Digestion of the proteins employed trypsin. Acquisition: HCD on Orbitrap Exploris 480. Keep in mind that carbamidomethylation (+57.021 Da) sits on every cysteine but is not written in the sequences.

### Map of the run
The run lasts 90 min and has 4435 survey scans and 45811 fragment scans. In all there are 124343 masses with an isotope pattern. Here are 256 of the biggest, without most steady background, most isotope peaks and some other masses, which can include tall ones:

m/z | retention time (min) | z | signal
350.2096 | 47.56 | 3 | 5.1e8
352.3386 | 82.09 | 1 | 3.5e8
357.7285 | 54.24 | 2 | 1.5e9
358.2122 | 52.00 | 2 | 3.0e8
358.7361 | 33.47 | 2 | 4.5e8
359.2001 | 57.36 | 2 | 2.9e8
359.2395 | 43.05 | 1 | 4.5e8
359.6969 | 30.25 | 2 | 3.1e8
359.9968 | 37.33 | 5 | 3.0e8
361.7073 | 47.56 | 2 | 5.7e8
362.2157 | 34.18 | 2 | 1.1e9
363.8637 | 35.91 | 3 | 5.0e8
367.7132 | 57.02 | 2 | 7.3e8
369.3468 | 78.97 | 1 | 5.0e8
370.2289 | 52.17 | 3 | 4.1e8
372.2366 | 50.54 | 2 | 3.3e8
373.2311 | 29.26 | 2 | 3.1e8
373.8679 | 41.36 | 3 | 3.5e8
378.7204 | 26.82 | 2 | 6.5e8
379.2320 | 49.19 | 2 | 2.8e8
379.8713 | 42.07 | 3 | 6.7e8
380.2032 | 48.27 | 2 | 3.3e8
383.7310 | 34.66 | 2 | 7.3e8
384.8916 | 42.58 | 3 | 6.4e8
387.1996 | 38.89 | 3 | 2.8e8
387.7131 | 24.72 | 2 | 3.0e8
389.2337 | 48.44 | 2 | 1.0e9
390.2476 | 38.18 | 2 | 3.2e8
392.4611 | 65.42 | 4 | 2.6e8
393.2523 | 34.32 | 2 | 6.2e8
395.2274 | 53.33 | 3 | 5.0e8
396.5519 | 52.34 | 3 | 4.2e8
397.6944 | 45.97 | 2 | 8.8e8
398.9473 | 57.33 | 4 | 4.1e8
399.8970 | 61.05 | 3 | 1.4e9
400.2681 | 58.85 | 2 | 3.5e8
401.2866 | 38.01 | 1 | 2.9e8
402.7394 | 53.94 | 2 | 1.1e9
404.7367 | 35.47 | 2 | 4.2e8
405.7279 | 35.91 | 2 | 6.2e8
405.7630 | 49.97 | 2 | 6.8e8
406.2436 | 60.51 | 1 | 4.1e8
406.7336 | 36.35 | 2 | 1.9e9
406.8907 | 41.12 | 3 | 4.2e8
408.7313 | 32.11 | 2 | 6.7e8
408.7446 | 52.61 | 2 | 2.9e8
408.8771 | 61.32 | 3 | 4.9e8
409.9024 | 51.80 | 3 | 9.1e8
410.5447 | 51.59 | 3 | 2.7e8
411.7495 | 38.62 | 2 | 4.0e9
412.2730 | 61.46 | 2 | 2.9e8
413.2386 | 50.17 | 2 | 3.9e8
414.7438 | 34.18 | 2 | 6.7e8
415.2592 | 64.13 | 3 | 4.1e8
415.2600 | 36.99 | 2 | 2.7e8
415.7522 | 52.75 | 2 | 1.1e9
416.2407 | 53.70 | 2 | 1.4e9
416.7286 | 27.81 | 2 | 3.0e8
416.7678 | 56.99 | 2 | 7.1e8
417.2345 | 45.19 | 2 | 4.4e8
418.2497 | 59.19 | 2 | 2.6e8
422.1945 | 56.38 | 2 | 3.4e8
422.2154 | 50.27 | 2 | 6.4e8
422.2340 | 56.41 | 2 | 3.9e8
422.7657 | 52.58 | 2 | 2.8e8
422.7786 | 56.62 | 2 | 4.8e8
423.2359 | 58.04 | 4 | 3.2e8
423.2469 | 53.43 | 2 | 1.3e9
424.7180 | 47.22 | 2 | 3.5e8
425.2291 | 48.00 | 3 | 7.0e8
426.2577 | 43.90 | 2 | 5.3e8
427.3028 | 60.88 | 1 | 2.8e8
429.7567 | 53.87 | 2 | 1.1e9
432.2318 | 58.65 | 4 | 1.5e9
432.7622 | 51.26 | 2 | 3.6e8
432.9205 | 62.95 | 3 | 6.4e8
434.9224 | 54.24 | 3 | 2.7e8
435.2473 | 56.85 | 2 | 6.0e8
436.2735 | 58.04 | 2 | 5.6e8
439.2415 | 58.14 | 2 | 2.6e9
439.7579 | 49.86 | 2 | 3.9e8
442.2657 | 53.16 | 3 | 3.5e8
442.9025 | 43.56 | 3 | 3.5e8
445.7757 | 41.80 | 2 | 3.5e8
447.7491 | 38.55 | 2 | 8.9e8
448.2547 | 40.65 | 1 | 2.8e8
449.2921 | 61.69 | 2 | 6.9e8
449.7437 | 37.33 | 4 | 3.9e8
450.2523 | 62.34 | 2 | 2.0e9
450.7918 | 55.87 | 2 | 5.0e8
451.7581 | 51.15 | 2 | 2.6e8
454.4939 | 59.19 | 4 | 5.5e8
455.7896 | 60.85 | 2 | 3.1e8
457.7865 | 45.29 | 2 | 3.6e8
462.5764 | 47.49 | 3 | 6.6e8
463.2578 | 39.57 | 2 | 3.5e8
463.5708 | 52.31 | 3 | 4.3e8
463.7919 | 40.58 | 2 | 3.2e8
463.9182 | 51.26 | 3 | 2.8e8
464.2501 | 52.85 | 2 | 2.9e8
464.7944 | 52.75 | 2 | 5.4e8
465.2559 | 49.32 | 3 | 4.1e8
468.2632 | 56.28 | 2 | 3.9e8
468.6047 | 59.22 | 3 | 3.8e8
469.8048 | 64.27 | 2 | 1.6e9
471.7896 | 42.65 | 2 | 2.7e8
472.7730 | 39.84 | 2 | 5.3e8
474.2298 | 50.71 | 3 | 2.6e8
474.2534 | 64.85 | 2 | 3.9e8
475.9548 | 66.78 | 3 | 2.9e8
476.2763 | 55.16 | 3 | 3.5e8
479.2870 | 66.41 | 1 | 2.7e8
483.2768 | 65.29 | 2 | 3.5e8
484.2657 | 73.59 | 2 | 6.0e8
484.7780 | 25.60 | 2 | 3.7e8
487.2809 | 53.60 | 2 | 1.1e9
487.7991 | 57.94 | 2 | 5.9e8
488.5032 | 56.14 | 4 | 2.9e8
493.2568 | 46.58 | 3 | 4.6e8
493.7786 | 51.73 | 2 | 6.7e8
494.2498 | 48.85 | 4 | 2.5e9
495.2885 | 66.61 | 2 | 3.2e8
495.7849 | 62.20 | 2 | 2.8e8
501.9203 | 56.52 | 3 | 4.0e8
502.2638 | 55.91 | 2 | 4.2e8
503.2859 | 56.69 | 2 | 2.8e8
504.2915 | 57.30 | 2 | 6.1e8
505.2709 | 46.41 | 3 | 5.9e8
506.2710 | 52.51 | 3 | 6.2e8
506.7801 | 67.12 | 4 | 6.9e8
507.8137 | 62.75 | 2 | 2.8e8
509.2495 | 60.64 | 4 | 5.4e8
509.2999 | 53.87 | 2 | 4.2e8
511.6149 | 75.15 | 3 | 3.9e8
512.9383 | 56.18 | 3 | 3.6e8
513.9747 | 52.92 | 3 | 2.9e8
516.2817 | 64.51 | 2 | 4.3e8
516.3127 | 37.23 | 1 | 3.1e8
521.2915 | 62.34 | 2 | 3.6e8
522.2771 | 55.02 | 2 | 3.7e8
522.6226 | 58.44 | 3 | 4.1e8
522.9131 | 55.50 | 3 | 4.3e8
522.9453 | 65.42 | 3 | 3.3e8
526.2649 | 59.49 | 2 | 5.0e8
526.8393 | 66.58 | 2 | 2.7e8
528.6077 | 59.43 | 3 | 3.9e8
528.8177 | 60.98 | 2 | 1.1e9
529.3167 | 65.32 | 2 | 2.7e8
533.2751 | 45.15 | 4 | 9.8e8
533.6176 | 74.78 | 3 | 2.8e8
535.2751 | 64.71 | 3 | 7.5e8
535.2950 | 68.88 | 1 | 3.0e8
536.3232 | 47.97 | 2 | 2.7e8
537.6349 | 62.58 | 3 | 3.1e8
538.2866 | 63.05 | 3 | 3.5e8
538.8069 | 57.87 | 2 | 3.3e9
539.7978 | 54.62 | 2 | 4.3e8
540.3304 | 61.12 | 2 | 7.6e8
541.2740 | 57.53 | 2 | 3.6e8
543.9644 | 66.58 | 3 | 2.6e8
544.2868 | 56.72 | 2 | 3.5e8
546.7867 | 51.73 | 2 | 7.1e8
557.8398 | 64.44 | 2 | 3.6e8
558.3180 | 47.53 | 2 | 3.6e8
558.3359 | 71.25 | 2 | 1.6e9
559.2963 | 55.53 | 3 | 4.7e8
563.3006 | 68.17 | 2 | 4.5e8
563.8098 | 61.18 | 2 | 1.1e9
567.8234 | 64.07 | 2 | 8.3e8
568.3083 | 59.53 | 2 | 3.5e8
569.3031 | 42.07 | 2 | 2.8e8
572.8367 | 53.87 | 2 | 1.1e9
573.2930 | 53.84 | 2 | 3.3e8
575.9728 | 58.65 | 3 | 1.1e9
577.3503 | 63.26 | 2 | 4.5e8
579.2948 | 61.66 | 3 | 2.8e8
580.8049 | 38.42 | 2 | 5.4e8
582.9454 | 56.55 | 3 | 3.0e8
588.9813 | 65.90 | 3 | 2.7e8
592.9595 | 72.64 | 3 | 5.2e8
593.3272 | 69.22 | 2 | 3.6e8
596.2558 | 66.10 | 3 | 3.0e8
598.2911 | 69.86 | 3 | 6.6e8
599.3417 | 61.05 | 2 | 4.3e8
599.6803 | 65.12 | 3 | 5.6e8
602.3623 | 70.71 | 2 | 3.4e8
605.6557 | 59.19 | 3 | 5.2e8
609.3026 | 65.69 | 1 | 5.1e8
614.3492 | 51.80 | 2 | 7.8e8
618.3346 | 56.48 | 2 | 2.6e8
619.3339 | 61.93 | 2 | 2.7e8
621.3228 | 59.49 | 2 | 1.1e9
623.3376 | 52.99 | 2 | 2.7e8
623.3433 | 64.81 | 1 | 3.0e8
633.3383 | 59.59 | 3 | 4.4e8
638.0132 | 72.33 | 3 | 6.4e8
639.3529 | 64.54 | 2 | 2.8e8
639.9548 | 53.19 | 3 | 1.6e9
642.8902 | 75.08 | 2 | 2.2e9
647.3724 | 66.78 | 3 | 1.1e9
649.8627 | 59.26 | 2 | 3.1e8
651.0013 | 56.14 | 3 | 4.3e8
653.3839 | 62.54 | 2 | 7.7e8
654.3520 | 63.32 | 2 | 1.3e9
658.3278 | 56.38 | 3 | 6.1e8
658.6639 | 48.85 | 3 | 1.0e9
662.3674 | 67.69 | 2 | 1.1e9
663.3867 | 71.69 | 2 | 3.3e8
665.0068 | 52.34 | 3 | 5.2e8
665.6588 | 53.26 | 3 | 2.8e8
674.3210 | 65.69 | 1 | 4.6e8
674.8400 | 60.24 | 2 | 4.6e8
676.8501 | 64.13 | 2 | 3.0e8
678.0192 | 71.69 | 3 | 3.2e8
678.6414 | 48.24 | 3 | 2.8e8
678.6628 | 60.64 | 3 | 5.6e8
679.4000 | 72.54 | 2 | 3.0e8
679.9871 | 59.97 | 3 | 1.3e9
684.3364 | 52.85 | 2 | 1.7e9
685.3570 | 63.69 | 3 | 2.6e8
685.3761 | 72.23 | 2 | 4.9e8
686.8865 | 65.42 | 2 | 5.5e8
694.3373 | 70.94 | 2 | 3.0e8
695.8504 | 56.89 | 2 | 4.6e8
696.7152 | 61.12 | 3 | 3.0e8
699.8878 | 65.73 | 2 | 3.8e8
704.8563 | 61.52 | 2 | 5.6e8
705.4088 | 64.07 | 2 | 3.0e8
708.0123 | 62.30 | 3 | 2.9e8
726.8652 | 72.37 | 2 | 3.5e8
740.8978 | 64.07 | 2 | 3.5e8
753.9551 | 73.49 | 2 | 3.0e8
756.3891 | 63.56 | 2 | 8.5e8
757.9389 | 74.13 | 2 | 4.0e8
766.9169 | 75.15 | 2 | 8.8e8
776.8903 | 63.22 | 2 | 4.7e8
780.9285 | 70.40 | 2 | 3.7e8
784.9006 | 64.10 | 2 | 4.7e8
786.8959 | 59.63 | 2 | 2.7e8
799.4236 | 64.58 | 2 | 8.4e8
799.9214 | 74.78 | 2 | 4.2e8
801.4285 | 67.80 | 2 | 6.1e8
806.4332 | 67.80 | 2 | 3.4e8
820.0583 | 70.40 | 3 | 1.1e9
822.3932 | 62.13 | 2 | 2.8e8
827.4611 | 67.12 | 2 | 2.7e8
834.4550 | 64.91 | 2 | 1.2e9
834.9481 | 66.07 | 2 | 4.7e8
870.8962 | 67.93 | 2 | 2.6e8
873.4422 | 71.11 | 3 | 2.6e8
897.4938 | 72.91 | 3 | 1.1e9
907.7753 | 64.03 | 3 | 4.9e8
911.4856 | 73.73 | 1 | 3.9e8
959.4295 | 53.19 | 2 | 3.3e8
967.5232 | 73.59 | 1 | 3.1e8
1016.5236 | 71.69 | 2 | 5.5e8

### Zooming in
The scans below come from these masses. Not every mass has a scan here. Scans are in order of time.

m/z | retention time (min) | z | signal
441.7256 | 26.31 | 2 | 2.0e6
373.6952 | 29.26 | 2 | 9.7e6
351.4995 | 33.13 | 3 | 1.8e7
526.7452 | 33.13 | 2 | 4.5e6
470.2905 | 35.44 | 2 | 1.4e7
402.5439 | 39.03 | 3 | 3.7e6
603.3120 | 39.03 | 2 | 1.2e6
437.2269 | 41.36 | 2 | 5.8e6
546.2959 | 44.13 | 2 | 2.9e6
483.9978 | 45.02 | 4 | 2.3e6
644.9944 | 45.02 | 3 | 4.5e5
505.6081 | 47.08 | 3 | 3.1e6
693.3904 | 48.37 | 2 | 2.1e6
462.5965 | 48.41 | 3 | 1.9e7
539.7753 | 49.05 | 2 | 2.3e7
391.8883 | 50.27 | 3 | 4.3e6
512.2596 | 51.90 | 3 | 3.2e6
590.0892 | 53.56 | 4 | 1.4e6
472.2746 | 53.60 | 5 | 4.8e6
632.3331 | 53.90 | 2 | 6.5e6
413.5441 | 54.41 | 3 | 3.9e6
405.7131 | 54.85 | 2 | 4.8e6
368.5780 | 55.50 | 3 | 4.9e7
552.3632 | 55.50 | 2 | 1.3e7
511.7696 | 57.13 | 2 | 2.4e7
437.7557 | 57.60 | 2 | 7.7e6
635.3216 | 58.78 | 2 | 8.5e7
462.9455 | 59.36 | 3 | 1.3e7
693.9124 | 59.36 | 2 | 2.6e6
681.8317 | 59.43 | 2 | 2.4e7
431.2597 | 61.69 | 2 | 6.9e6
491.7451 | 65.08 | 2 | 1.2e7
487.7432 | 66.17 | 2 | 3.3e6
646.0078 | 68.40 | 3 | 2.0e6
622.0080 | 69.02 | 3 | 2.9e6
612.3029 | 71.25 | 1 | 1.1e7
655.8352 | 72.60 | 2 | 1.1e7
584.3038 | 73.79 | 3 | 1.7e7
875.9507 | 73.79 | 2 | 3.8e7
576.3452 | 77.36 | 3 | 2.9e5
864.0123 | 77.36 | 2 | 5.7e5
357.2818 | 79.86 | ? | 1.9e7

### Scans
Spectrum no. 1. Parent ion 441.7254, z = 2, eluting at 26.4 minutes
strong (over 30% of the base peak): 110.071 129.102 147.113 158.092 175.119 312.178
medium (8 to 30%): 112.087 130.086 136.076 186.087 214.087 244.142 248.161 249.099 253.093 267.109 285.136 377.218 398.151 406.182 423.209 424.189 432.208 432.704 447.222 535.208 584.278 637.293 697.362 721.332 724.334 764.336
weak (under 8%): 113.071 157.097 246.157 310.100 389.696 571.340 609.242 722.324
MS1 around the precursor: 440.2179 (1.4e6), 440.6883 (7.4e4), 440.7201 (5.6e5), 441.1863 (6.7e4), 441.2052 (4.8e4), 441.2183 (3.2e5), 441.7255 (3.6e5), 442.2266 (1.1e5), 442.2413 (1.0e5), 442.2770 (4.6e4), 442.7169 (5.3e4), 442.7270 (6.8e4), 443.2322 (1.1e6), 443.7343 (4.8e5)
Sequence: NALHDANK
Confidence: 0.98
Peaks accounted for: 110.071 Imm-H | 129.102 y1-H2O | 130.086 y1-NH3 | 147.113 y1 | 158.092 a2 | 186.087 b2 | 447.222 y4 | 584.278 y5 | 697.362 y6

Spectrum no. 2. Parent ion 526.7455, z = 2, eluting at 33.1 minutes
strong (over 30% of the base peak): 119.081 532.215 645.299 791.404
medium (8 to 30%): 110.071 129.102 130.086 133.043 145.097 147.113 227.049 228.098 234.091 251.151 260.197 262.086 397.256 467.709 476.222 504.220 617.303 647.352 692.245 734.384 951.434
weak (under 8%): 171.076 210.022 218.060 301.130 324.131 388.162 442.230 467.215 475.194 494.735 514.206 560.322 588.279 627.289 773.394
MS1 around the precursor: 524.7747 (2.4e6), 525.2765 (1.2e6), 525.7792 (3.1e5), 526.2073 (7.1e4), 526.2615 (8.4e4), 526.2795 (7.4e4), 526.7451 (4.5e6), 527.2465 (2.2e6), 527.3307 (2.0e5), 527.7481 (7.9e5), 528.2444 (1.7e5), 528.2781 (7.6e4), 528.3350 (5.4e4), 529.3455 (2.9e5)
Sequence: TCGSSYHIK
Confidence: 0.99
Peaks accounted for: 110.071 Imm-H | 129.102 y1-H2O | 130.086 y1-NH3 | 133.043 Imm-C(cam) | 147.113 y1 | 218.060 int. CG | 234.091 a2 | 251.151 int. HI | 260.197 y2 | 262.086 b2 | 301.130 int. YH | 388.162 int. SYH | 397.256 y3 | 467.215 y8-H2O^2 | 467.709 y8-NH3^2 | 475.194 int. SSYH | 476.222 y8^2 | 560.322 y4 | 647.352 y5 | 734.384 y6 | 773.394 y7-H2O | 791.404 y7 | 951.434 y8

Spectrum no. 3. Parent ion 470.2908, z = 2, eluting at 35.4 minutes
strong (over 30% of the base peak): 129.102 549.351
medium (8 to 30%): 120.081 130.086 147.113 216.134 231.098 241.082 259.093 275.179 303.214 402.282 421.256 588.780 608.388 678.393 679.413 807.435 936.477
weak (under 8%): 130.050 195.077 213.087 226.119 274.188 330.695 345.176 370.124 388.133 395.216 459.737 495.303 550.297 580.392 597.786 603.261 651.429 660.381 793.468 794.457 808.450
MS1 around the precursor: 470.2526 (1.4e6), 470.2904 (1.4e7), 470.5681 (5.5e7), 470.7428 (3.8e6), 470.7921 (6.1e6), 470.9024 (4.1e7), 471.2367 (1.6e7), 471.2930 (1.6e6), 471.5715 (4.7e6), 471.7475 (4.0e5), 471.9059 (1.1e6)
Sequence: RQPLLANK
Confidence: 0.90
Peaks accounted for: 129.102 y1-H2O | 130.086 y1-NH3 | 147.113 y1 | 495.303 b4 | 580.392 a5 | 608.388 b5 | 793.468 b7
Likely co-fragmented peptide: SKEEEEEFVRK (3+), giving 216.134 b2 | 303.214 y2 | 345.176 b3 | 402.282 y3 | 549.351 y4 | 603.261 b5 | 678.393 y5 | 807.435 y6 | 936.477 y7

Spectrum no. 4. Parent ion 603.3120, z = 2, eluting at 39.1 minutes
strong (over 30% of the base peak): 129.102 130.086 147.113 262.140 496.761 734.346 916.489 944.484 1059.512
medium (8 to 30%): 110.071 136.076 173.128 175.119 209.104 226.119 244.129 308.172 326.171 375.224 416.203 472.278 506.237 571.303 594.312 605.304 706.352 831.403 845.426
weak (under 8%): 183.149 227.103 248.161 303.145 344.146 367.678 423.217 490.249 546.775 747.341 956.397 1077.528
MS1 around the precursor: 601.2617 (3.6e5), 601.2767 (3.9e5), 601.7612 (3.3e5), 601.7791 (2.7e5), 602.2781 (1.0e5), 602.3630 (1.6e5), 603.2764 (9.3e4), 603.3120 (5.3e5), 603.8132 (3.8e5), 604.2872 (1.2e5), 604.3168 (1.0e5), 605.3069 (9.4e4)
Sequence: YRGEVEPIDK
Confidence: 0.99
Peaks accounted for: 129.102 y1-H2O | 130.086 y1-NH3 | 136.076 Imm-Y | 147.113 y1 | 227.103 int. EP | 244.129 y2-H2O | 262.140 y2 | 303.145 b2-NH3 | 326.171 int. VEP | 367.678 b6^2 | 375.224 y3 | 416.203 b7^2 | 472.278 y4 | 506.237 b4 | 594.312 precursor-H2O^2 | 605.304 b5 | 706.352 a6 | 734.346 b6 | 831.403 b7 | 916.489 a8 | 944.484 b8 | 1059.512 b9

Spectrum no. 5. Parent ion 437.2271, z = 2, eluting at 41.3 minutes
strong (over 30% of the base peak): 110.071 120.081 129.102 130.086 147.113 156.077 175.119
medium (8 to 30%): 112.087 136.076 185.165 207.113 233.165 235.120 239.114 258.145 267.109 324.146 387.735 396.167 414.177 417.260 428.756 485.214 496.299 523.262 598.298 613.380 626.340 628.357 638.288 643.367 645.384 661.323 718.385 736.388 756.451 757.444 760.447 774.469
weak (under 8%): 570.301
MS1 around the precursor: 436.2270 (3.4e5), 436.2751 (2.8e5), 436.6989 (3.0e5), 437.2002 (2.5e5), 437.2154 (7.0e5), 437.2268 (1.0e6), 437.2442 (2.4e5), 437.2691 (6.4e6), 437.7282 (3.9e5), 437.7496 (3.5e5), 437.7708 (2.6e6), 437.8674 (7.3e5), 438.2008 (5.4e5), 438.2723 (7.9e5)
Sequence: HEFALEK
Confidence: 0.99
Peaks accounted for: 110.071 Imm-H | 120.081 Imm-F | 129.102 y1-H2O | 130.086 y1-NH3 | 147.113 y1 | 239.114 a2 | 258.145 y2-H2O | 267.109 b2 | 396.167 b3-H2O | 414.177 b3 | 485.214 b4 | 570.301 a5 | 598.298 b5 | 736.388 y6

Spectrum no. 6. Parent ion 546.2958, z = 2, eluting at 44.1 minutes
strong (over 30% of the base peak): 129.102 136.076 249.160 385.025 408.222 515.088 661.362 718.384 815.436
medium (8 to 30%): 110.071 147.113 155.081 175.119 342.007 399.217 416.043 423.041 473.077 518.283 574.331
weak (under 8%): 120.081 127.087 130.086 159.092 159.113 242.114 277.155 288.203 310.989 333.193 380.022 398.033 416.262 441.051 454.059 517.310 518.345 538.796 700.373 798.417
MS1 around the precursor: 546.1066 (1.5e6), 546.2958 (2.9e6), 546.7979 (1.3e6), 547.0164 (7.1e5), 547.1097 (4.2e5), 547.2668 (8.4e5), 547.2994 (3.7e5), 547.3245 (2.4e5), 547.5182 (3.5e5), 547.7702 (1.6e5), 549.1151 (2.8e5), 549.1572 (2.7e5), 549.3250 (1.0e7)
Sequence: YIPGSGTAVAR
Confidence: 0.99
Peaks accounted for: 127.087 int. PG-CO | 136.076 Imm-Y | 155.081 int. PG | 175.119 y1 | 242.114 int. PGS | 249.160 a2 | 277.155 b2 | 399.217 y9-H2O^2 | 408.222 y9^2 | 416.262 y4 | 517.310 y5 | 574.331 y6 | 661.362 y7 | 700.373 y8-H2O | 718.384 y8 | 798.417 y9-NH3 | 815.436 y9

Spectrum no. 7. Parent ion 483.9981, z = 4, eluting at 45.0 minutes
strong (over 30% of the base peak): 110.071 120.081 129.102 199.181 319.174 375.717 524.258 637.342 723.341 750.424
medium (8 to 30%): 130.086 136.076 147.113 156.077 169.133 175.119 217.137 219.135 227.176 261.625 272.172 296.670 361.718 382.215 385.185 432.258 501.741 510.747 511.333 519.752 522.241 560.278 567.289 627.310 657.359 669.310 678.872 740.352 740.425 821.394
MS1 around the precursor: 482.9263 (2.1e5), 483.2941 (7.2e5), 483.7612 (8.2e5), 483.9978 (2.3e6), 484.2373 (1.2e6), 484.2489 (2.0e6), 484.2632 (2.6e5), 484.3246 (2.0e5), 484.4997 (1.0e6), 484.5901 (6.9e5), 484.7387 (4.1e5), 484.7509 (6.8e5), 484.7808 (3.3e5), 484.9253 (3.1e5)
Sequence: GRPATHTETSILFHTQH
Confidence: 0.85
Peaks accounted for: 110.071 Imm-H | 120.081 Imm-F | 156.077 y1 | 261.625 y4^2 | 382.215 b4 | 385.185 y3 | 510.747 b10-H2O^2 | 519.752 b10^2 | 522.241 y4 | 567.289 b11-H2O^2 | 669.310 y5

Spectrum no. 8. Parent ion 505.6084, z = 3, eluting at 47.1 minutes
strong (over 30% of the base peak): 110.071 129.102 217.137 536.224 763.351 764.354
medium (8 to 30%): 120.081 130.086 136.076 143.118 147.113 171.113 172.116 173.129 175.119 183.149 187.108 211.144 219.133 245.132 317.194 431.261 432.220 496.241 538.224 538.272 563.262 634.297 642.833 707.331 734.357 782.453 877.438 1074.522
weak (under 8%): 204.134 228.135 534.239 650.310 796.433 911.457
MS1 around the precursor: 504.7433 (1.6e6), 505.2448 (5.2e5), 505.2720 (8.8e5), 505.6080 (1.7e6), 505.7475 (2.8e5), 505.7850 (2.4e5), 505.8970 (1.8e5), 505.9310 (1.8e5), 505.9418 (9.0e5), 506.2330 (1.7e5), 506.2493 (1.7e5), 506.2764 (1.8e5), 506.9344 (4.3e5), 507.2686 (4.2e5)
Sequence: no confident match

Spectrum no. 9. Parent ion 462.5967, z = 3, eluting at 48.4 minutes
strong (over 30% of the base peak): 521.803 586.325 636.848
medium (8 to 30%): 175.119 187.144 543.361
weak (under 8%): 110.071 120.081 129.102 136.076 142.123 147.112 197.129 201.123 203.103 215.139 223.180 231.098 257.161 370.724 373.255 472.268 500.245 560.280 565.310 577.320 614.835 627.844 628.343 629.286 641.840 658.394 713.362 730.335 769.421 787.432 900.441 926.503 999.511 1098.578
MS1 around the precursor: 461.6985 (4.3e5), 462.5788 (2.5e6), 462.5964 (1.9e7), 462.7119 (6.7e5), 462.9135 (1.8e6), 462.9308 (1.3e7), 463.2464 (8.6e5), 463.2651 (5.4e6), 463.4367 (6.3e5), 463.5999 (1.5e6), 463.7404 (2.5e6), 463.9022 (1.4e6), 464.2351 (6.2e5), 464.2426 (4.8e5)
Sequence: ITEVREDGIVVR
Confidence: 0.99
Peaks accounted for: 175.119 y1 | 187.144 a2 | 197.129 b2-H2O | 203.103 int. TE-CO | 215.139 b2 | 231.098 int. TE | 257.161 y2-NH3 | 373.255 y3 | 472.268 y8^2 | 500.245 int. VRED | 521.803 y9^2 | 543.361 y5 | 577.320 y10-H2O^2 | 586.325 y10^2 | 627.844 y11-H2O^2 | 628.343 y11-H2O^2 isotope | 636.848 y11^2 | 658.394 y6 | 769.421 y7-H2O | 787.432 y7 | 900.441 b8 | 926.503 y8-NH3

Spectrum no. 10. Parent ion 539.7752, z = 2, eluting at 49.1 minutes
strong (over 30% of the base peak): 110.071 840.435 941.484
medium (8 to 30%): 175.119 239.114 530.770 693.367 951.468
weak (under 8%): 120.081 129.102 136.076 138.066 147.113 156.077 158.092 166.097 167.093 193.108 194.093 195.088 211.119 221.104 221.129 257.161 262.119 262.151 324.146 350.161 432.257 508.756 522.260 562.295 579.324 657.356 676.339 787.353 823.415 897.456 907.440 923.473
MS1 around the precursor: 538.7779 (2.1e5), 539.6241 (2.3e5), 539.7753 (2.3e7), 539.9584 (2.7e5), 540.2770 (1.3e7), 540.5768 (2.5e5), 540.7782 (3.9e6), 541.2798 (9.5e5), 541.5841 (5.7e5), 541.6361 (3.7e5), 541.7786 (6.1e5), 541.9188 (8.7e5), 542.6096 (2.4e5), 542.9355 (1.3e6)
Sequence: HTFNFGTVR
Confidence: 0.99
Peaks accounted for: 110.071 Imm-H | 120.081 Imm-F | 158.092 y1-NH3 | 175.119 y1 | 211.119 a2 | 221.104 b2-H2O | 239.114 b2 | 257.161 y2-NH3 | 262.119 int. FN | 432.257 y4 | 530.770 precursor-H2O^2 | 562.295 y5-NH3 | 579.324 y5 | 676.339 y6-NH3 | 693.367 y6 | 787.353 b7-H2O | 823.415 y7-NH3 | 840.435 y7 | 923.473 y8-H2O | 941.484 y8

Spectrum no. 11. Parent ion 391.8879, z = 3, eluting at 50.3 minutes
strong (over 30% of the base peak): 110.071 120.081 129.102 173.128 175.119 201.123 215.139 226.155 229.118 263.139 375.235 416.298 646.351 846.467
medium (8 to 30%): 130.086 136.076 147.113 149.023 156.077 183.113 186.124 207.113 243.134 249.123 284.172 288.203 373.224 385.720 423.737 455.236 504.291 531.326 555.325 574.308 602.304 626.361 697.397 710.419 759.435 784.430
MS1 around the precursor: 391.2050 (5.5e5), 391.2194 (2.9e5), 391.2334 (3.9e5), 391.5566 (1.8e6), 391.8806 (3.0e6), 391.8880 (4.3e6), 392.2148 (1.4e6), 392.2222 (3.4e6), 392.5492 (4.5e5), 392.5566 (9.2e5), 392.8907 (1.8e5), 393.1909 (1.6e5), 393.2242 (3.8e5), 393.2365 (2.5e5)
Sequence: VEVSIDDIRK
Confidence: 0.99
Peaks accounted for: 129.102 y1-H2O | 130.086 y1-NH3 | 147.113 y1 | 201.123 a2 | 229.118 b2 | 416.298 y3 | 423.737 y7^2 | 531.326 y4 | 646.351 y5 | 759.435 y6 | 846.467 y7

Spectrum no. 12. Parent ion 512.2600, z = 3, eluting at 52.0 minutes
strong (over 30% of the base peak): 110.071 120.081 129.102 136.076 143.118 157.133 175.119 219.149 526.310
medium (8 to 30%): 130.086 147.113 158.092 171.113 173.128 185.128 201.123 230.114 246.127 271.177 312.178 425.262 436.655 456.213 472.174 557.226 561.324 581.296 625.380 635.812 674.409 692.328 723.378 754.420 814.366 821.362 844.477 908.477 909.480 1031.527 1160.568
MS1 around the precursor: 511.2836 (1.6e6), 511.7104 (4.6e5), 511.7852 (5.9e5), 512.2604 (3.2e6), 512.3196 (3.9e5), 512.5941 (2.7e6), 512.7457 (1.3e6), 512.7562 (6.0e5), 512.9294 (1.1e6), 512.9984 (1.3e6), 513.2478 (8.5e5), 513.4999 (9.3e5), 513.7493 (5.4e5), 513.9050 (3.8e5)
Sequence: VFQEGGYEVTLHR
Confidence: 0.99
Peaks accounted for: 110.071 Imm-H | 120.081 Imm-F | 136.076 Imm-Y | 158.092 y1-NH3 | 173.128 int. VT-CO | 175.119 y1 | 201.123 int. VT | 219.149 a2 | 312.178 y2 | 425.262 y3 | 526.310 y4 | 625.380 y5 | 635.812 y11-H2O^2 | 754.420 y6 | 1031.527 y9 | 1160.568 y10

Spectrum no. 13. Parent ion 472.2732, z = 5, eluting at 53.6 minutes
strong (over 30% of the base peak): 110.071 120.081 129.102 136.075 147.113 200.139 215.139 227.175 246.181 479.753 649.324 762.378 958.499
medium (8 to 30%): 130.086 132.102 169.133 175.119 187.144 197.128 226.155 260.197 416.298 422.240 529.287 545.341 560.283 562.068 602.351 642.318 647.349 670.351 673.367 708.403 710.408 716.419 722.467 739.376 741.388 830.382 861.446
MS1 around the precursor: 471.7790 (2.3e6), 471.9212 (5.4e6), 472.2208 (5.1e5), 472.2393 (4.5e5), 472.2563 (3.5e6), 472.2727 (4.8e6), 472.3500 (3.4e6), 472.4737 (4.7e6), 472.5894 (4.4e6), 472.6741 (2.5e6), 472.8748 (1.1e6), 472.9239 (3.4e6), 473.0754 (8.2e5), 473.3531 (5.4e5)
Sequence: LKRPLNLPKPFESEYELKR
Confidence: 0.90
Peaks accounted for: 120.081 Imm-F | 136.075 Imm-Y | 175.119 y1 | 200.139 y3-NH3^2 | 416.298 y3 | 545.341 y4 | 649.324 y10^2 | 708.403 y5 | 722.467 b6

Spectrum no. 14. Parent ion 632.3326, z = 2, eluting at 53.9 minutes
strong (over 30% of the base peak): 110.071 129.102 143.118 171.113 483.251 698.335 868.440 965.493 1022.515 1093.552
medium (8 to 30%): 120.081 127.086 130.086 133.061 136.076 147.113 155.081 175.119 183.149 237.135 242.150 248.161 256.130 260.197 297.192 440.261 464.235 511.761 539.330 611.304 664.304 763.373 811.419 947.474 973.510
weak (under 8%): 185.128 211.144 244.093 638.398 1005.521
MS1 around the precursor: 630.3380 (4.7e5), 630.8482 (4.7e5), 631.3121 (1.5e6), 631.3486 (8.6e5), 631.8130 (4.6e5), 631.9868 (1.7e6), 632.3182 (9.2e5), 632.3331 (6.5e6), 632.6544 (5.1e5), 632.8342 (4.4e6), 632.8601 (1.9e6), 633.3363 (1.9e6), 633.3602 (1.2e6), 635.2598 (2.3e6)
Sequence: AVAGPGLSFSETK
Confidence: 0.99
Peaks accounted for: 120.081 Imm-F | 127.086 int. GP-CO | 129.102 y1-H2O | 130.086 y1-NH3 | 143.118 a2 | 147.113 y1 | 155.081 int. GP | 171.113 b2 | 242.150 b3 | 248.161 y2 | 464.235 y4 | 483.251 y9^2 | 511.761 y10^2 | 611.304 y5 | 698.335 y6 | 811.419 y7 | 868.440 y8 | 965.493 y9 | 1022.515 y10 | 1093.552 y11

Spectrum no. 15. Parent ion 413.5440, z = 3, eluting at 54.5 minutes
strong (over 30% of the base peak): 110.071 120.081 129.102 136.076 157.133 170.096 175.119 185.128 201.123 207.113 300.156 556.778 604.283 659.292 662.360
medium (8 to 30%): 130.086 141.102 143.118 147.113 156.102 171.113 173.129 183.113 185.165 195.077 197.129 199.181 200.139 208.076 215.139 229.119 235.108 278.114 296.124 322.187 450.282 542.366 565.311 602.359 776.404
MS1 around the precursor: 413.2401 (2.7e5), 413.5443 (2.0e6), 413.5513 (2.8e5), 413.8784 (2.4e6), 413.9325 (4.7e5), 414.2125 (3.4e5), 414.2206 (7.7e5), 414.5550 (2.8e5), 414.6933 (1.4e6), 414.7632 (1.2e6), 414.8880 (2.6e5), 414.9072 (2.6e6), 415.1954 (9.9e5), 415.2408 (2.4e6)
Sequence: DISFNPDFRK
Confidence: 0.98
Peaks accounted for: 120.081 Imm-F | 129.102 y1-H2O | 130.086 y1-NH3 | 147.113 y1 | 201.123 a2 | 229.119 b2 | 450.282 y3 | 565.311 y4 | 662.360 y5 | 776.404 y6

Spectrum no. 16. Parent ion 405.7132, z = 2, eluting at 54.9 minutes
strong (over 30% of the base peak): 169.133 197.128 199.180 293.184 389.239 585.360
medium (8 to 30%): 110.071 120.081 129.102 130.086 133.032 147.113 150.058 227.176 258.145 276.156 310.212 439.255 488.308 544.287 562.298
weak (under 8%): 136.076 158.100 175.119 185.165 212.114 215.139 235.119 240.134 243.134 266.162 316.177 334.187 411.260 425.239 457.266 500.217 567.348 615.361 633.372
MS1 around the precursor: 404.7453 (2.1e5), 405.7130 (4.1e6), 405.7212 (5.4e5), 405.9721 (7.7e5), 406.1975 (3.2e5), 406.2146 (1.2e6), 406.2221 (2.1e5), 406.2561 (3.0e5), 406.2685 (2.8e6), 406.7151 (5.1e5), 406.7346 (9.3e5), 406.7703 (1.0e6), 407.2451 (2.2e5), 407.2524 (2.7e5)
Sequence: HPVIDVM
Confidence: 0.60
Peaks accounted for: 110.071 Imm-H | 150.058 y1 | 235.119 b2 | 316.177 b3-H2O | 334.187 b3 | 544.287 b5-H2O | 562.298 b5

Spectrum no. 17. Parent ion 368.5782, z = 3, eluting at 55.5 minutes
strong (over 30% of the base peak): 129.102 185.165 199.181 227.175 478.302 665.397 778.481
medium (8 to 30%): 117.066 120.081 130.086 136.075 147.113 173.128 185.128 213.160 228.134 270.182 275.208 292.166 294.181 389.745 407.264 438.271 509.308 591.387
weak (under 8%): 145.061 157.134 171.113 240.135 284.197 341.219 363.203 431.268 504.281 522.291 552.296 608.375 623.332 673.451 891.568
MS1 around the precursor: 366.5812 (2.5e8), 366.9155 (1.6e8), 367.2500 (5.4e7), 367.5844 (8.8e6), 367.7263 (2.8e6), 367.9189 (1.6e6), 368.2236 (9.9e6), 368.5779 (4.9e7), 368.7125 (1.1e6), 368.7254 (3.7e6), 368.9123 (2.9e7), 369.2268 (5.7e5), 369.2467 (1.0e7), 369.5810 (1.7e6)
Sequence: VLILGVAYKK
Confidence: 0.99
Peaks accounted for: 129.102 y1-H2O | 130.086 y1-NH3 | 136.075 Imm-Y | 147.113 y1 | 171.113 int. LG | 185.165 a2 | 199.181 int. LI-CO | 213.160 b2 | 227.175 int. LI | 228.134 int. GVA | 270.182 int. LGV | 275.208 y2 | 284.197 int. ILG | 292.166 int. YK | 341.219 int. LGVA | 363.203 int. AYK | 389.745 y7^2 | 438.271 y3 | 509.308 y4 | 608.375 y5 | 665.397 y6 | 778.481 y7 | 891.568 y8

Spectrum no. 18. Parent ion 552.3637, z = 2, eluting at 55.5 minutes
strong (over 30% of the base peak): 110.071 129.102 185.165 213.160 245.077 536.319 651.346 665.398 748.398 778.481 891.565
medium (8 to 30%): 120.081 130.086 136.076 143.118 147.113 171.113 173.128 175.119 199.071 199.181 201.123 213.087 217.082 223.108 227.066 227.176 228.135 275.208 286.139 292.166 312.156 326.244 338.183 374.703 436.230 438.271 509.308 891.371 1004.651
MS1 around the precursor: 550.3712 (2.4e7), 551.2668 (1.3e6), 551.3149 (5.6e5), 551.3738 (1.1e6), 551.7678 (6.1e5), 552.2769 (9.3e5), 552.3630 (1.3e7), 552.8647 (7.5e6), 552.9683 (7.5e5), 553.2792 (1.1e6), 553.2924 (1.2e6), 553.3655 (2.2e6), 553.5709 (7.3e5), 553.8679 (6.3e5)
The same neutral mass as scan 17, at another charge and at about the same time. Recurring here: that scan's b2, y1, y2, y3, y4, y6, y7 and y8.
Sequence: VLILGVAYKK
Confidence: 0.99
Peaks accounted for: 129.102 y1-H2O | 130.086 y1-NH3 | 136.076 Imm-Y | 143.118 int. LG-CO | 147.113 y1 | 171.113 int. LG | 185.165 a2 | 199.181 int. LI-CO | 213.160 b2 | 227.176 int. LI | 228.135 int. GVA | 275.208 y2 | 292.166 int. YK | 326.244 b3 | 438.271 y3 | 509.308 y4 | 665.398 y6 | 778.481 y7 | 891.565 y8 | 1004.651 y9

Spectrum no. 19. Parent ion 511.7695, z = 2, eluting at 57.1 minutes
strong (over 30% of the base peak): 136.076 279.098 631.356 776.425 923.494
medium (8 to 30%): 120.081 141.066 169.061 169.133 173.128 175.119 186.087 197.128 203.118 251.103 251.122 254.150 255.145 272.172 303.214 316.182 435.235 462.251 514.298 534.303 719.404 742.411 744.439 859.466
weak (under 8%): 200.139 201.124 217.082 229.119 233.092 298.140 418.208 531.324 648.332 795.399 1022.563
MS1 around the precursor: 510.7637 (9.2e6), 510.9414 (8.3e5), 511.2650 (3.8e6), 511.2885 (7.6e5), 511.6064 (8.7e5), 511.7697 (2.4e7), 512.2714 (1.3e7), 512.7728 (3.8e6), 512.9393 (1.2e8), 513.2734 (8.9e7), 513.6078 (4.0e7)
Sequence: YDLPVYPR
Confidence: 0.99
Peaks accounted for: 136.076 Imm-Y | 169.133 int. PV-CO | 175.119 y1 | 197.128 int. PV | 201.124 int. DL-CO | 229.119 int. DL | 251.103 a2 | 255.145 y2-NH3 | 272.172 y2 | 279.098 b2 | 316.182 y5^2 | 418.208 y3-NH3 | 435.235 y3 | 534.303 y4 | 631.356 y5 | 744.439 y6 | 859.466 y7

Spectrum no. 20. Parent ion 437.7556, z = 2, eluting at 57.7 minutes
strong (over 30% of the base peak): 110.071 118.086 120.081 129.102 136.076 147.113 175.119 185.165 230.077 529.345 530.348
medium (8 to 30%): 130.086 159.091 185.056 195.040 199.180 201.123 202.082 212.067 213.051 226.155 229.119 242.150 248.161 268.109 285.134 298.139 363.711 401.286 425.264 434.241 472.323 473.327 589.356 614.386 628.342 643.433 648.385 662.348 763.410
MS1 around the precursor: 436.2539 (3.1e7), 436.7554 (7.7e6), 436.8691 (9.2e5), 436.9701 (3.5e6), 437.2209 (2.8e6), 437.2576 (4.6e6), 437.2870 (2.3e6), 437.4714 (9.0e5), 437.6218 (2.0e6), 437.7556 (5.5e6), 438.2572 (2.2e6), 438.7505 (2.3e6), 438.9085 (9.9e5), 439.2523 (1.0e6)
Sequence: VIDIWTK
Confidence: 0.65
Peaks accounted for: 129.102 y1-H2O | 130.086 y1-NH3 | 147.113 y1 | 159.091 Imm-W | 185.165 a2 | 248.161 y2 | 434.241 y3 | 662.348 y5

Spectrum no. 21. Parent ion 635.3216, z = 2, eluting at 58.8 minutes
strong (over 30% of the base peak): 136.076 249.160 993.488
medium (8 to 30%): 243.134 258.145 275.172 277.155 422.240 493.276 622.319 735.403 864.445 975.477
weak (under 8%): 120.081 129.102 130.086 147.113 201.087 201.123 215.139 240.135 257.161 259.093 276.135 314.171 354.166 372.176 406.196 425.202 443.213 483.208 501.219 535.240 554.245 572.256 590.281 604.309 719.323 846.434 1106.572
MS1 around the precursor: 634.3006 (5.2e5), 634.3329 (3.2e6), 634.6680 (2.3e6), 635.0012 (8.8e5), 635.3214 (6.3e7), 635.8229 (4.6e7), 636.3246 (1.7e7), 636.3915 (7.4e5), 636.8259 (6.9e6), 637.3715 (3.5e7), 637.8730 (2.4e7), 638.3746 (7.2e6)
Sequence: YIEELEAFQK
Confidence: 0.99
Peaks accounted for: 120.081 Imm-F | 129.102 y1-H2O | 130.086 y1-NH3 | 136.076 Imm-Y | 147.113 y1 | 201.087 int. EA | 215.139 int. IE-CO | 243.134 int. IE | 249.160 a2 | 257.161 y2-H2O | 258.145 y2-NH3 | 259.093 int. EE | 275.172 y2 | 276.135 int. FQ | 277.155 b2 | 314.171 int. LEA | 354.166 int. IEE-H2O | 372.176 int. IEE | 406.196 b3 | 422.240 y3 | 443.213 int. ELEA | 493.276 y4 | 501.219 int. EELE | 535.240 b4 | 604.309 y5-H2O | 622.319 y5 | 735.403 y6 | 846.434 y7-H2O | 864.445 y7 | 975.477 y8-H2O | 993.488 y8 | 1106.572 y9

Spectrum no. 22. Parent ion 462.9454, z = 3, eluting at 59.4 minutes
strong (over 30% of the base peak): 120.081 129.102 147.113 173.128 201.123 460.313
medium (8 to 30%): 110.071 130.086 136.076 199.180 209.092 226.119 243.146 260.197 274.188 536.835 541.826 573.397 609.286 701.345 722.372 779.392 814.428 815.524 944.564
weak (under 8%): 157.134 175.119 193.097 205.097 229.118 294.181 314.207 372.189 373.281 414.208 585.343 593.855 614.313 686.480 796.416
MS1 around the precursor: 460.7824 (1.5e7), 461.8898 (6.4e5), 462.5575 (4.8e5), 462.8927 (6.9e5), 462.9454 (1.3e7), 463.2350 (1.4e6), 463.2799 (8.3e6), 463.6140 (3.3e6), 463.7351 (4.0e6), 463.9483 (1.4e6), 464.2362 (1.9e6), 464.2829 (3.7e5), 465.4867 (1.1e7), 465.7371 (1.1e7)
Sequence: TVNKEELISLIK
Confidence: 0.99
Peaks accounted for: 129.102 y1-H2O | 130.086 y1-NH3 | 147.113 y1 | 173.128 a2 | 201.123 b2 | 243.146 int. NK | 260.197 y2 | 314.207 int. LIS | 372.189 int. NKE | 373.281 y3 | 460.313 y4 | 536.835 y9^2 | 573.397 y5 | 585.343 y10-NH3^2 | 593.855 y10^2 | 686.480 y6 | 701.345 b6 | 796.416 b7-H2O | 814.428 b7 | 815.524 y7 | 944.564 y8

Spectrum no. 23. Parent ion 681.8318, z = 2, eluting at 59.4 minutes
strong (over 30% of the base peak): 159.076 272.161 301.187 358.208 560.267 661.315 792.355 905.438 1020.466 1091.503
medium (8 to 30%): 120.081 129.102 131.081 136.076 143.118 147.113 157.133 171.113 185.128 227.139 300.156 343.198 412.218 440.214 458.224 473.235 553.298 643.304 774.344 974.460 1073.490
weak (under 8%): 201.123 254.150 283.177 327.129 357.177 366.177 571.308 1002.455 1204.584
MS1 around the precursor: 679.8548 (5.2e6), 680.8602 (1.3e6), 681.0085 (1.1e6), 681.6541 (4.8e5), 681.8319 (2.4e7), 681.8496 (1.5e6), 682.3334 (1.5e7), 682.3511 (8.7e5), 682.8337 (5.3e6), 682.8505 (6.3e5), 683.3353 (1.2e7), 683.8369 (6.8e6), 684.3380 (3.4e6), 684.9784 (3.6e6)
Sequence: TGLADLMTSDGPGK
Confidence: 0.99
Peaks accounted for: 129.102 y1-H2O | 131.081 a2 | 143.118 int. GL-CO | 147.113 y1 | 157.133 int. LA-CO | 159.076 b2 | 171.113 int. GL | 185.128 int. LA | 254.150 b3-H2O | 272.161 b3 | 283.177 y3-H2O | 300.156 int. LAD | 301.187 y3 | 327.129 int. DGPG | 343.198 b4 | 357.177 int. GLAD | 358.208 y4 | 440.214 b5-H2O | 458.224 b5 | 473.235 y5 | 553.298 b6-H2O | 560.267 y6 | 571.308 b6 | 643.304 y7-H2O | 661.315 y7 | 774.344 y8-H2O | 792.355 y8 | 905.438 y9 | 1002.455 y10-H2O | 1020.466 y10 | 1073.490 y11-H2O | 1091.503 y11 | 1204.584 y12

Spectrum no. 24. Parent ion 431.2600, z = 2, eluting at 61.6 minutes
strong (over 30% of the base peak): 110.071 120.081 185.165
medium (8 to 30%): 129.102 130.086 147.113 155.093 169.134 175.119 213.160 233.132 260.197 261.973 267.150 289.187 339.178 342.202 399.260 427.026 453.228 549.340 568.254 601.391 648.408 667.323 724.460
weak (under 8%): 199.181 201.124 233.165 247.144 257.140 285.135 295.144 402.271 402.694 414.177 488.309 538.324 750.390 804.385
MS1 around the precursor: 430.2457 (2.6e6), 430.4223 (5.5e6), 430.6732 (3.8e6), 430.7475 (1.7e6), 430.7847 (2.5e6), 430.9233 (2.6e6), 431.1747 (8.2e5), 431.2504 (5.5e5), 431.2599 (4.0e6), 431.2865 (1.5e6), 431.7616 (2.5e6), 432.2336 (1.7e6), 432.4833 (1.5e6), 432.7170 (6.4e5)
Sequence: M[Oxidation]IIDLLK
Confidence: 0.80
Peaks accounted for: 129.102 y1-H2O | 130.086 y1-NH3 | 147.113 y1 | 233.132 a2 | 260.197 y2 | 399.260 precursor-CH4SO^2 | 488.309 y4 | 538.324 b5-CH4SO | 601.391 y5

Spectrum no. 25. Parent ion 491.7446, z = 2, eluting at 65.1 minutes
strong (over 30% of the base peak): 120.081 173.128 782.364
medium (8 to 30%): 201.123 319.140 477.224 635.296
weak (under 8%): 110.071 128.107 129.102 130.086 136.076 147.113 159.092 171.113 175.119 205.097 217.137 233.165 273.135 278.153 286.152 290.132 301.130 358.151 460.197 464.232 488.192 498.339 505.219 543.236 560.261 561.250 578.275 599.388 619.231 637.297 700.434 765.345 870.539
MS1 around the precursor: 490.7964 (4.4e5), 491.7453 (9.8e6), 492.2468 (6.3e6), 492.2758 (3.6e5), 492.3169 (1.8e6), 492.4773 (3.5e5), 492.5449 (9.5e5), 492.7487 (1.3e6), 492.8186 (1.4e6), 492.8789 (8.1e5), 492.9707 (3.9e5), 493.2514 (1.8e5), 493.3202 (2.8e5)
Sequence: SLFGNWMK
Confidence: 0.99
Peaks accounted for: 120.081 Imm-F | 129.102 y1-H2O | 130.086 y1-NH3 | 147.113 y1 | 159.092 Imm-W | 173.128 a2 | 201.123 b2 | 205.097 int. FG | 273.135 int. NW-CO | 278.153 y2 | 301.130 int. NW | 319.140 int. FGN | 358.151 int. GNW | 464.232 y3 | 505.219 int. FGNW | 560.261 y4-H2O | 561.250 y4-NH3 | 578.275 y4 | 635.296 y5 | 765.345 y6-NH3 | 782.364 y6

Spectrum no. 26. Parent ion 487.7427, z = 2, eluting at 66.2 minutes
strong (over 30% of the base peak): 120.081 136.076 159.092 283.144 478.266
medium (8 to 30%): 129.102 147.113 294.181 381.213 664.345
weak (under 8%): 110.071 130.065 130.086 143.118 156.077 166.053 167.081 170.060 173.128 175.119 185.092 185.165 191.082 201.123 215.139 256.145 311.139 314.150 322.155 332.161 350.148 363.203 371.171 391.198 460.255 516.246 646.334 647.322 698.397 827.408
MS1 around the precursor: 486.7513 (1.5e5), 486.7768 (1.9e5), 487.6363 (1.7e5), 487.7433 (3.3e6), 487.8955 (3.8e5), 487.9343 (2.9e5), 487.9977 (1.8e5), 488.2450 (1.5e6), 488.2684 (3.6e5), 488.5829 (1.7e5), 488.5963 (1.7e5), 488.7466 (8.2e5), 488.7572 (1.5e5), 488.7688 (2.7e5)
Sequence: FYWPSFK
Confidence: 0.98
Peaks accounted for: 120.081 Imm-F | 129.102 y1-H2O | 130.086 y1-NH3 | 136.076 Imm-Y | 147.113 y1 | 159.092 Imm-W | 167.081 int. PS-H2O | 185.092 int. PS | 283.144 a2 | 294.181 y2 | 311.139 b2 | 314.150 int. PSF-H2O | 322.155 int. YW-CO | 332.161 int. PSF | 350.148 int. YW | 363.203 y3-H2O | 371.171 int. WPS | 381.213 y3 | 460.255 y4-H2O | 478.266 y4 | 646.334 y5-H2O | 647.322 y5-NH3 | 664.345 y5 | 827.408 y6

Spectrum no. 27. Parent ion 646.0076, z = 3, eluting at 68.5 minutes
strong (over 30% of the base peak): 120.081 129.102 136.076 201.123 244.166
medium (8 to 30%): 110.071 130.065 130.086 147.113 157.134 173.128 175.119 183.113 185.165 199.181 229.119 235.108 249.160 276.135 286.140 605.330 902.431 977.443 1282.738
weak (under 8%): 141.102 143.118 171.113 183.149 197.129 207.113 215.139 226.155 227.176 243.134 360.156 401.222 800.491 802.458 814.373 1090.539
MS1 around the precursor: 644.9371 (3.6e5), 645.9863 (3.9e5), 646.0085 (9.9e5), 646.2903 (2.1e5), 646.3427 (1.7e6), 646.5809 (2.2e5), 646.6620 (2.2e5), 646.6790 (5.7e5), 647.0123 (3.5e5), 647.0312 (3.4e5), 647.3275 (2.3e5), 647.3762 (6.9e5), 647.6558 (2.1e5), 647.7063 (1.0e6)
Sequence: DIGAFVAVDDKYDGLIPK
Confidence: 0.60
Peaks accounted for: 120.081 Imm-F | 129.102 y1-H2O | 130.086 y1-NH3 | 136.076 Imm-Y | 143.118 int. IG-CO | 147.113 y1 | 171.113 int. IG | 199.181 int. LI-CO | 201.123 a2 | 226.155 y2-H2O | 227.176 int. LI | 229.119 b2 | 244.166 y2 | 276.135 int. GAF | 286.140 b3

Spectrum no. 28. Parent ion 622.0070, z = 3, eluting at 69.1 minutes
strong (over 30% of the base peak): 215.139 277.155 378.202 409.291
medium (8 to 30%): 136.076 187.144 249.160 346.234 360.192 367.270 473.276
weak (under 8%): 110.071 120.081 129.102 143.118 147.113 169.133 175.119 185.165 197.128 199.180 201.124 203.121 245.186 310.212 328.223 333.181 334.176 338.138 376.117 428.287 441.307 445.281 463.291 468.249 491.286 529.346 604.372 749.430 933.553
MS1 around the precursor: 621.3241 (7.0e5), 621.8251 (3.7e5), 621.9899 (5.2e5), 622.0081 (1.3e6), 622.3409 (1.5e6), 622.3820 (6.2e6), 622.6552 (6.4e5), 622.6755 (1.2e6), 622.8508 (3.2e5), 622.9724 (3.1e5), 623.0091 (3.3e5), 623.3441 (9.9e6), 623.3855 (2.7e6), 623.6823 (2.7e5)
Sequence: MVDEMVLIALPSHPLAK
Confidence: 0.65
Peaks accounted for: 110.071 Imm-H | 129.102 y1-H2O | 147.113 y1 | 201.124 y2-NH3 | 203.121 a2 | 428.287 y4 | 749.430 y7 | 933.553 y9

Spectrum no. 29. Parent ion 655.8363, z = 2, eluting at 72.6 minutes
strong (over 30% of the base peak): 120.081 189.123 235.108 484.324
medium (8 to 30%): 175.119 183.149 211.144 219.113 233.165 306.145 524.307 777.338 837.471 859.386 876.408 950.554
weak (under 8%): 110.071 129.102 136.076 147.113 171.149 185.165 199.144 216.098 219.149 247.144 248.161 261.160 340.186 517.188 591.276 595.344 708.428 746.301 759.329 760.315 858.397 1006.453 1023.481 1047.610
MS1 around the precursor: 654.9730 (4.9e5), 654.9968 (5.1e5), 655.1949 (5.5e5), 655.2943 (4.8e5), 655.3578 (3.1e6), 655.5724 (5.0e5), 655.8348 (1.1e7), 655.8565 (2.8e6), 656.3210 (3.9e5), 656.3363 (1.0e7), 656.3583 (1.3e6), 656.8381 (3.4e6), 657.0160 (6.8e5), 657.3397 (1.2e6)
Sequence: LFNTDGEVFVVA
Confidence: 0.99
Peaks accounted for: 120.081 Imm-F | 189.123 y2 | 233.165 a2 | 261.160 b2 | 591.276 b5 | 759.329 b7-H2O | 760.315 b7-NH3 | 777.338 b7 | 858.397 b8-H2O | 859.386 b8-NH3 | 876.408 b8 | 1006.453 b9-NH3 | 1023.481 b9

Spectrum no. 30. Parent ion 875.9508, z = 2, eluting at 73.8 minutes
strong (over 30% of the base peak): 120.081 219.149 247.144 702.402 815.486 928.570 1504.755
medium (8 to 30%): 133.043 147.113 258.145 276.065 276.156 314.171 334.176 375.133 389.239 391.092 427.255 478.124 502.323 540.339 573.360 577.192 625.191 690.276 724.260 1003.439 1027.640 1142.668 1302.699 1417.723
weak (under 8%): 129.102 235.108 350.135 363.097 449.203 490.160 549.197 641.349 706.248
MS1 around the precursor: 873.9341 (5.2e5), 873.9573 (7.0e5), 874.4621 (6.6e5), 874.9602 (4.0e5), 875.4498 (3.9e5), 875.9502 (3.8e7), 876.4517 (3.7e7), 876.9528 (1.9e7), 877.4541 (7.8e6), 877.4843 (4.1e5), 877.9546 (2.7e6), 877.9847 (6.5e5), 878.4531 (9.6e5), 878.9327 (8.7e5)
Sequence: VFSDCDVIIEAIIEK
Confidence: 0.99
Peaks accounted for: 120.081 Imm-F | 129.102 y1-H2O | 133.043 Imm-C(cam) | 147.113 y1 | 219.149 a2 | 235.108 int. FS | 247.144 b2 | 258.145 y2-H2O | 276.065 int. DC | 276.156 y2 | 314.171 int. IEA | 334.176 b3 | 350.135 int. FSD | 363.097 int. SDC | 375.133 int. CDV | 389.239 y3 | 391.092 int. DCD | 427.255 int. IIEA | 449.203 b4 | 478.124 int. SDCD | 490.160 int. DCDV | 502.323 y4 | 573.360 y5 | 702.402 y6 | 706.248 b6-H2O | 724.260 b6 | 815.486 y7 | 928.570 y8 | 1027.640 y9 | 1142.668 y10 | 1302.699 y11 | 1417.723 y12 | 1504.755 y13

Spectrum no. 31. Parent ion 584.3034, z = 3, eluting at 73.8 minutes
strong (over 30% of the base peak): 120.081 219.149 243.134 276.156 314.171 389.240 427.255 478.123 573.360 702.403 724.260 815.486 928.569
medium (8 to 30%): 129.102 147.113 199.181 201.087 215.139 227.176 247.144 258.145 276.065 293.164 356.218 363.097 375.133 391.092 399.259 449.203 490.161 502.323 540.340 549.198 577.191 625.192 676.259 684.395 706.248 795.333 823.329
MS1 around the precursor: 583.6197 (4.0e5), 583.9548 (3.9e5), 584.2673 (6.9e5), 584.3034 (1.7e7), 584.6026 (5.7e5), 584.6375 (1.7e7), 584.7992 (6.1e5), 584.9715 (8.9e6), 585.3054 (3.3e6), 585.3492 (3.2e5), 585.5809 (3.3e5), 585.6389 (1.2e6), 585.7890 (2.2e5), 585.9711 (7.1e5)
Same neutral mass as scan 30, in a different charge state and at about the same time. Recurring here: that scan's y1, y2, y3, y4, y5, y6, y7 and y8.
Sequence: VFSDCDVIIEAIIEK
Confidence: 0.99
Peaks accounted for: 120.081 Imm-F | 129.102 y1-H2O | 147.113 y1 | 199.181 int. II-CO | 201.087 int. EA | 215.139 int. IE-CO | 219.149 a2 | 227.176 int. II | 243.134 int. IE | 247.144 b2 | 258.145 y2-H2O | 276.065 int. DC | 276.156 y2 | 314.171 int. IEA | 356.218 int. IIE | 363.097 int. SDC | 375.133 int. CDV | 389.240 y3 | 391.092 int. DCD | 427.255 int. IIEA | 449.203 b4 | 478.123 int. SDCD | 490.161 int. DCDV | 502.323 y4 | 573.360 y5 | 684.395 y6-H2O | 702.403 y6 | 706.248 b6-H2O | 724.260 b6 | 795.333 a7 | 815.486 y7 | 823.329 b7 | 928.569 y8

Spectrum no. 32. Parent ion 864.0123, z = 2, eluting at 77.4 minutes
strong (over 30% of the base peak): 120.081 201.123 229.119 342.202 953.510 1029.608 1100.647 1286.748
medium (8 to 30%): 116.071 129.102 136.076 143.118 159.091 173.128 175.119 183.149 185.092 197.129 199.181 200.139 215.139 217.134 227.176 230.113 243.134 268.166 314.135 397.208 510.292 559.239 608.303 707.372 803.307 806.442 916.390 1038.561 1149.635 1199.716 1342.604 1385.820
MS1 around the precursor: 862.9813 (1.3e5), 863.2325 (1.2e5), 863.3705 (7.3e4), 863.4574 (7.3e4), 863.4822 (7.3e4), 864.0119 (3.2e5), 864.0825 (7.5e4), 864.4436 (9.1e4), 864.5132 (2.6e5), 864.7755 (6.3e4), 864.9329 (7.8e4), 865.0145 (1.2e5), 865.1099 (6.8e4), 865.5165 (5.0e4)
Sequence: VEIVSVAPLFAEAIIR
Confidence: 0.90
Peaks accounted for: 120.081 Imm-F | 175.119 y1 | 199.181 int. II-CO | 201.123 a2 | 215.139 int. EI-CO | 227.176 int. II | 229.119 b2 | 243.134 int. EI | 268.166 int. VAP | 342.202 b3 | 510.292 b5-H2O | 1029.608 y9 | 1100.647 y10 | 1199.716 y11 | 1286.748 y12 | 1385.820 y13

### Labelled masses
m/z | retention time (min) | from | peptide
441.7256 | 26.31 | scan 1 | NALHDANK
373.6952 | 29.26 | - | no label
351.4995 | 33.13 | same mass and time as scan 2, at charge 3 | TCGSSYHIK
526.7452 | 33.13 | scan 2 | TCGSSYHIK
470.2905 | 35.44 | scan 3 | RQPLLANK
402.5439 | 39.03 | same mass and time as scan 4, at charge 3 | YRGEVEPIDK
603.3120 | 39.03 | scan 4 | YRGEVEPIDK
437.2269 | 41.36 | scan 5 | HEFALEK
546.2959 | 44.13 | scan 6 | YIPGSGTAVAR
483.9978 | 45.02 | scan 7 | GRPATHTETSILFHTQH
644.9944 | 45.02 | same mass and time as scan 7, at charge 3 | GRPATHTETSILFHTQH
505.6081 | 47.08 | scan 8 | no label
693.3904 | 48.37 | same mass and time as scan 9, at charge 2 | ITEVREDGIVVR
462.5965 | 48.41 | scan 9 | ITEVREDGIVVR
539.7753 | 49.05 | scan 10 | HTFNFGTVR
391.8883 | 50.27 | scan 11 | VEVSIDDIRK
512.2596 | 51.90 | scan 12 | VFQEGGYEVTLHR
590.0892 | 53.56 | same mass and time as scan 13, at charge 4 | LKRPLNLPKPFESEYELKR
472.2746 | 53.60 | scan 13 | LKRPLNLPKPFESEYELKR
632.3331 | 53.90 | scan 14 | AVAGPGLSFSETK
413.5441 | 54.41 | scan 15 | DISFNPDFRK
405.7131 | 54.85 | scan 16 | HPVIDVM (uncertain)
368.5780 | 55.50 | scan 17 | VLILGVAYKK
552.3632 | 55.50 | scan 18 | VLILGVAYKK
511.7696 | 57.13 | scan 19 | YDLPVYPR
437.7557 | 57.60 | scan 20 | VIDIWTK (uncertain)
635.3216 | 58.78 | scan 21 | YIEELEAFQK
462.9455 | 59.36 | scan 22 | TVNKEELISLIK
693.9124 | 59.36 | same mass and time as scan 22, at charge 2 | TVNKEELISLIK
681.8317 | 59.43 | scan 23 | TGLADLMTSDGPGK
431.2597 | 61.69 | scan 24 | M[Oxidation]IIDLLK (uncertain)
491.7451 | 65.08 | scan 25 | SLFGNWMK
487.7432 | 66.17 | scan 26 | FYWPSFK
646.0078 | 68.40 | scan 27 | DIGAFVAVDDKYDGLIPK (uncertain)
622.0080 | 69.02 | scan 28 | MVDEMVLIALPSHPLAK (uncertain)
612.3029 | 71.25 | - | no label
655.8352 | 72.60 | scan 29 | LFNTDGEVFVVA
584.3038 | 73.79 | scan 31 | VFSDCDVIIEAIIEK
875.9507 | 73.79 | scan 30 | VFSDCDVIIEAIIEK
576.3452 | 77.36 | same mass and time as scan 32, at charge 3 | VEIVSVAPLFAEAIIR
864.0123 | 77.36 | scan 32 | VEIVSVAPLFAEAIIR
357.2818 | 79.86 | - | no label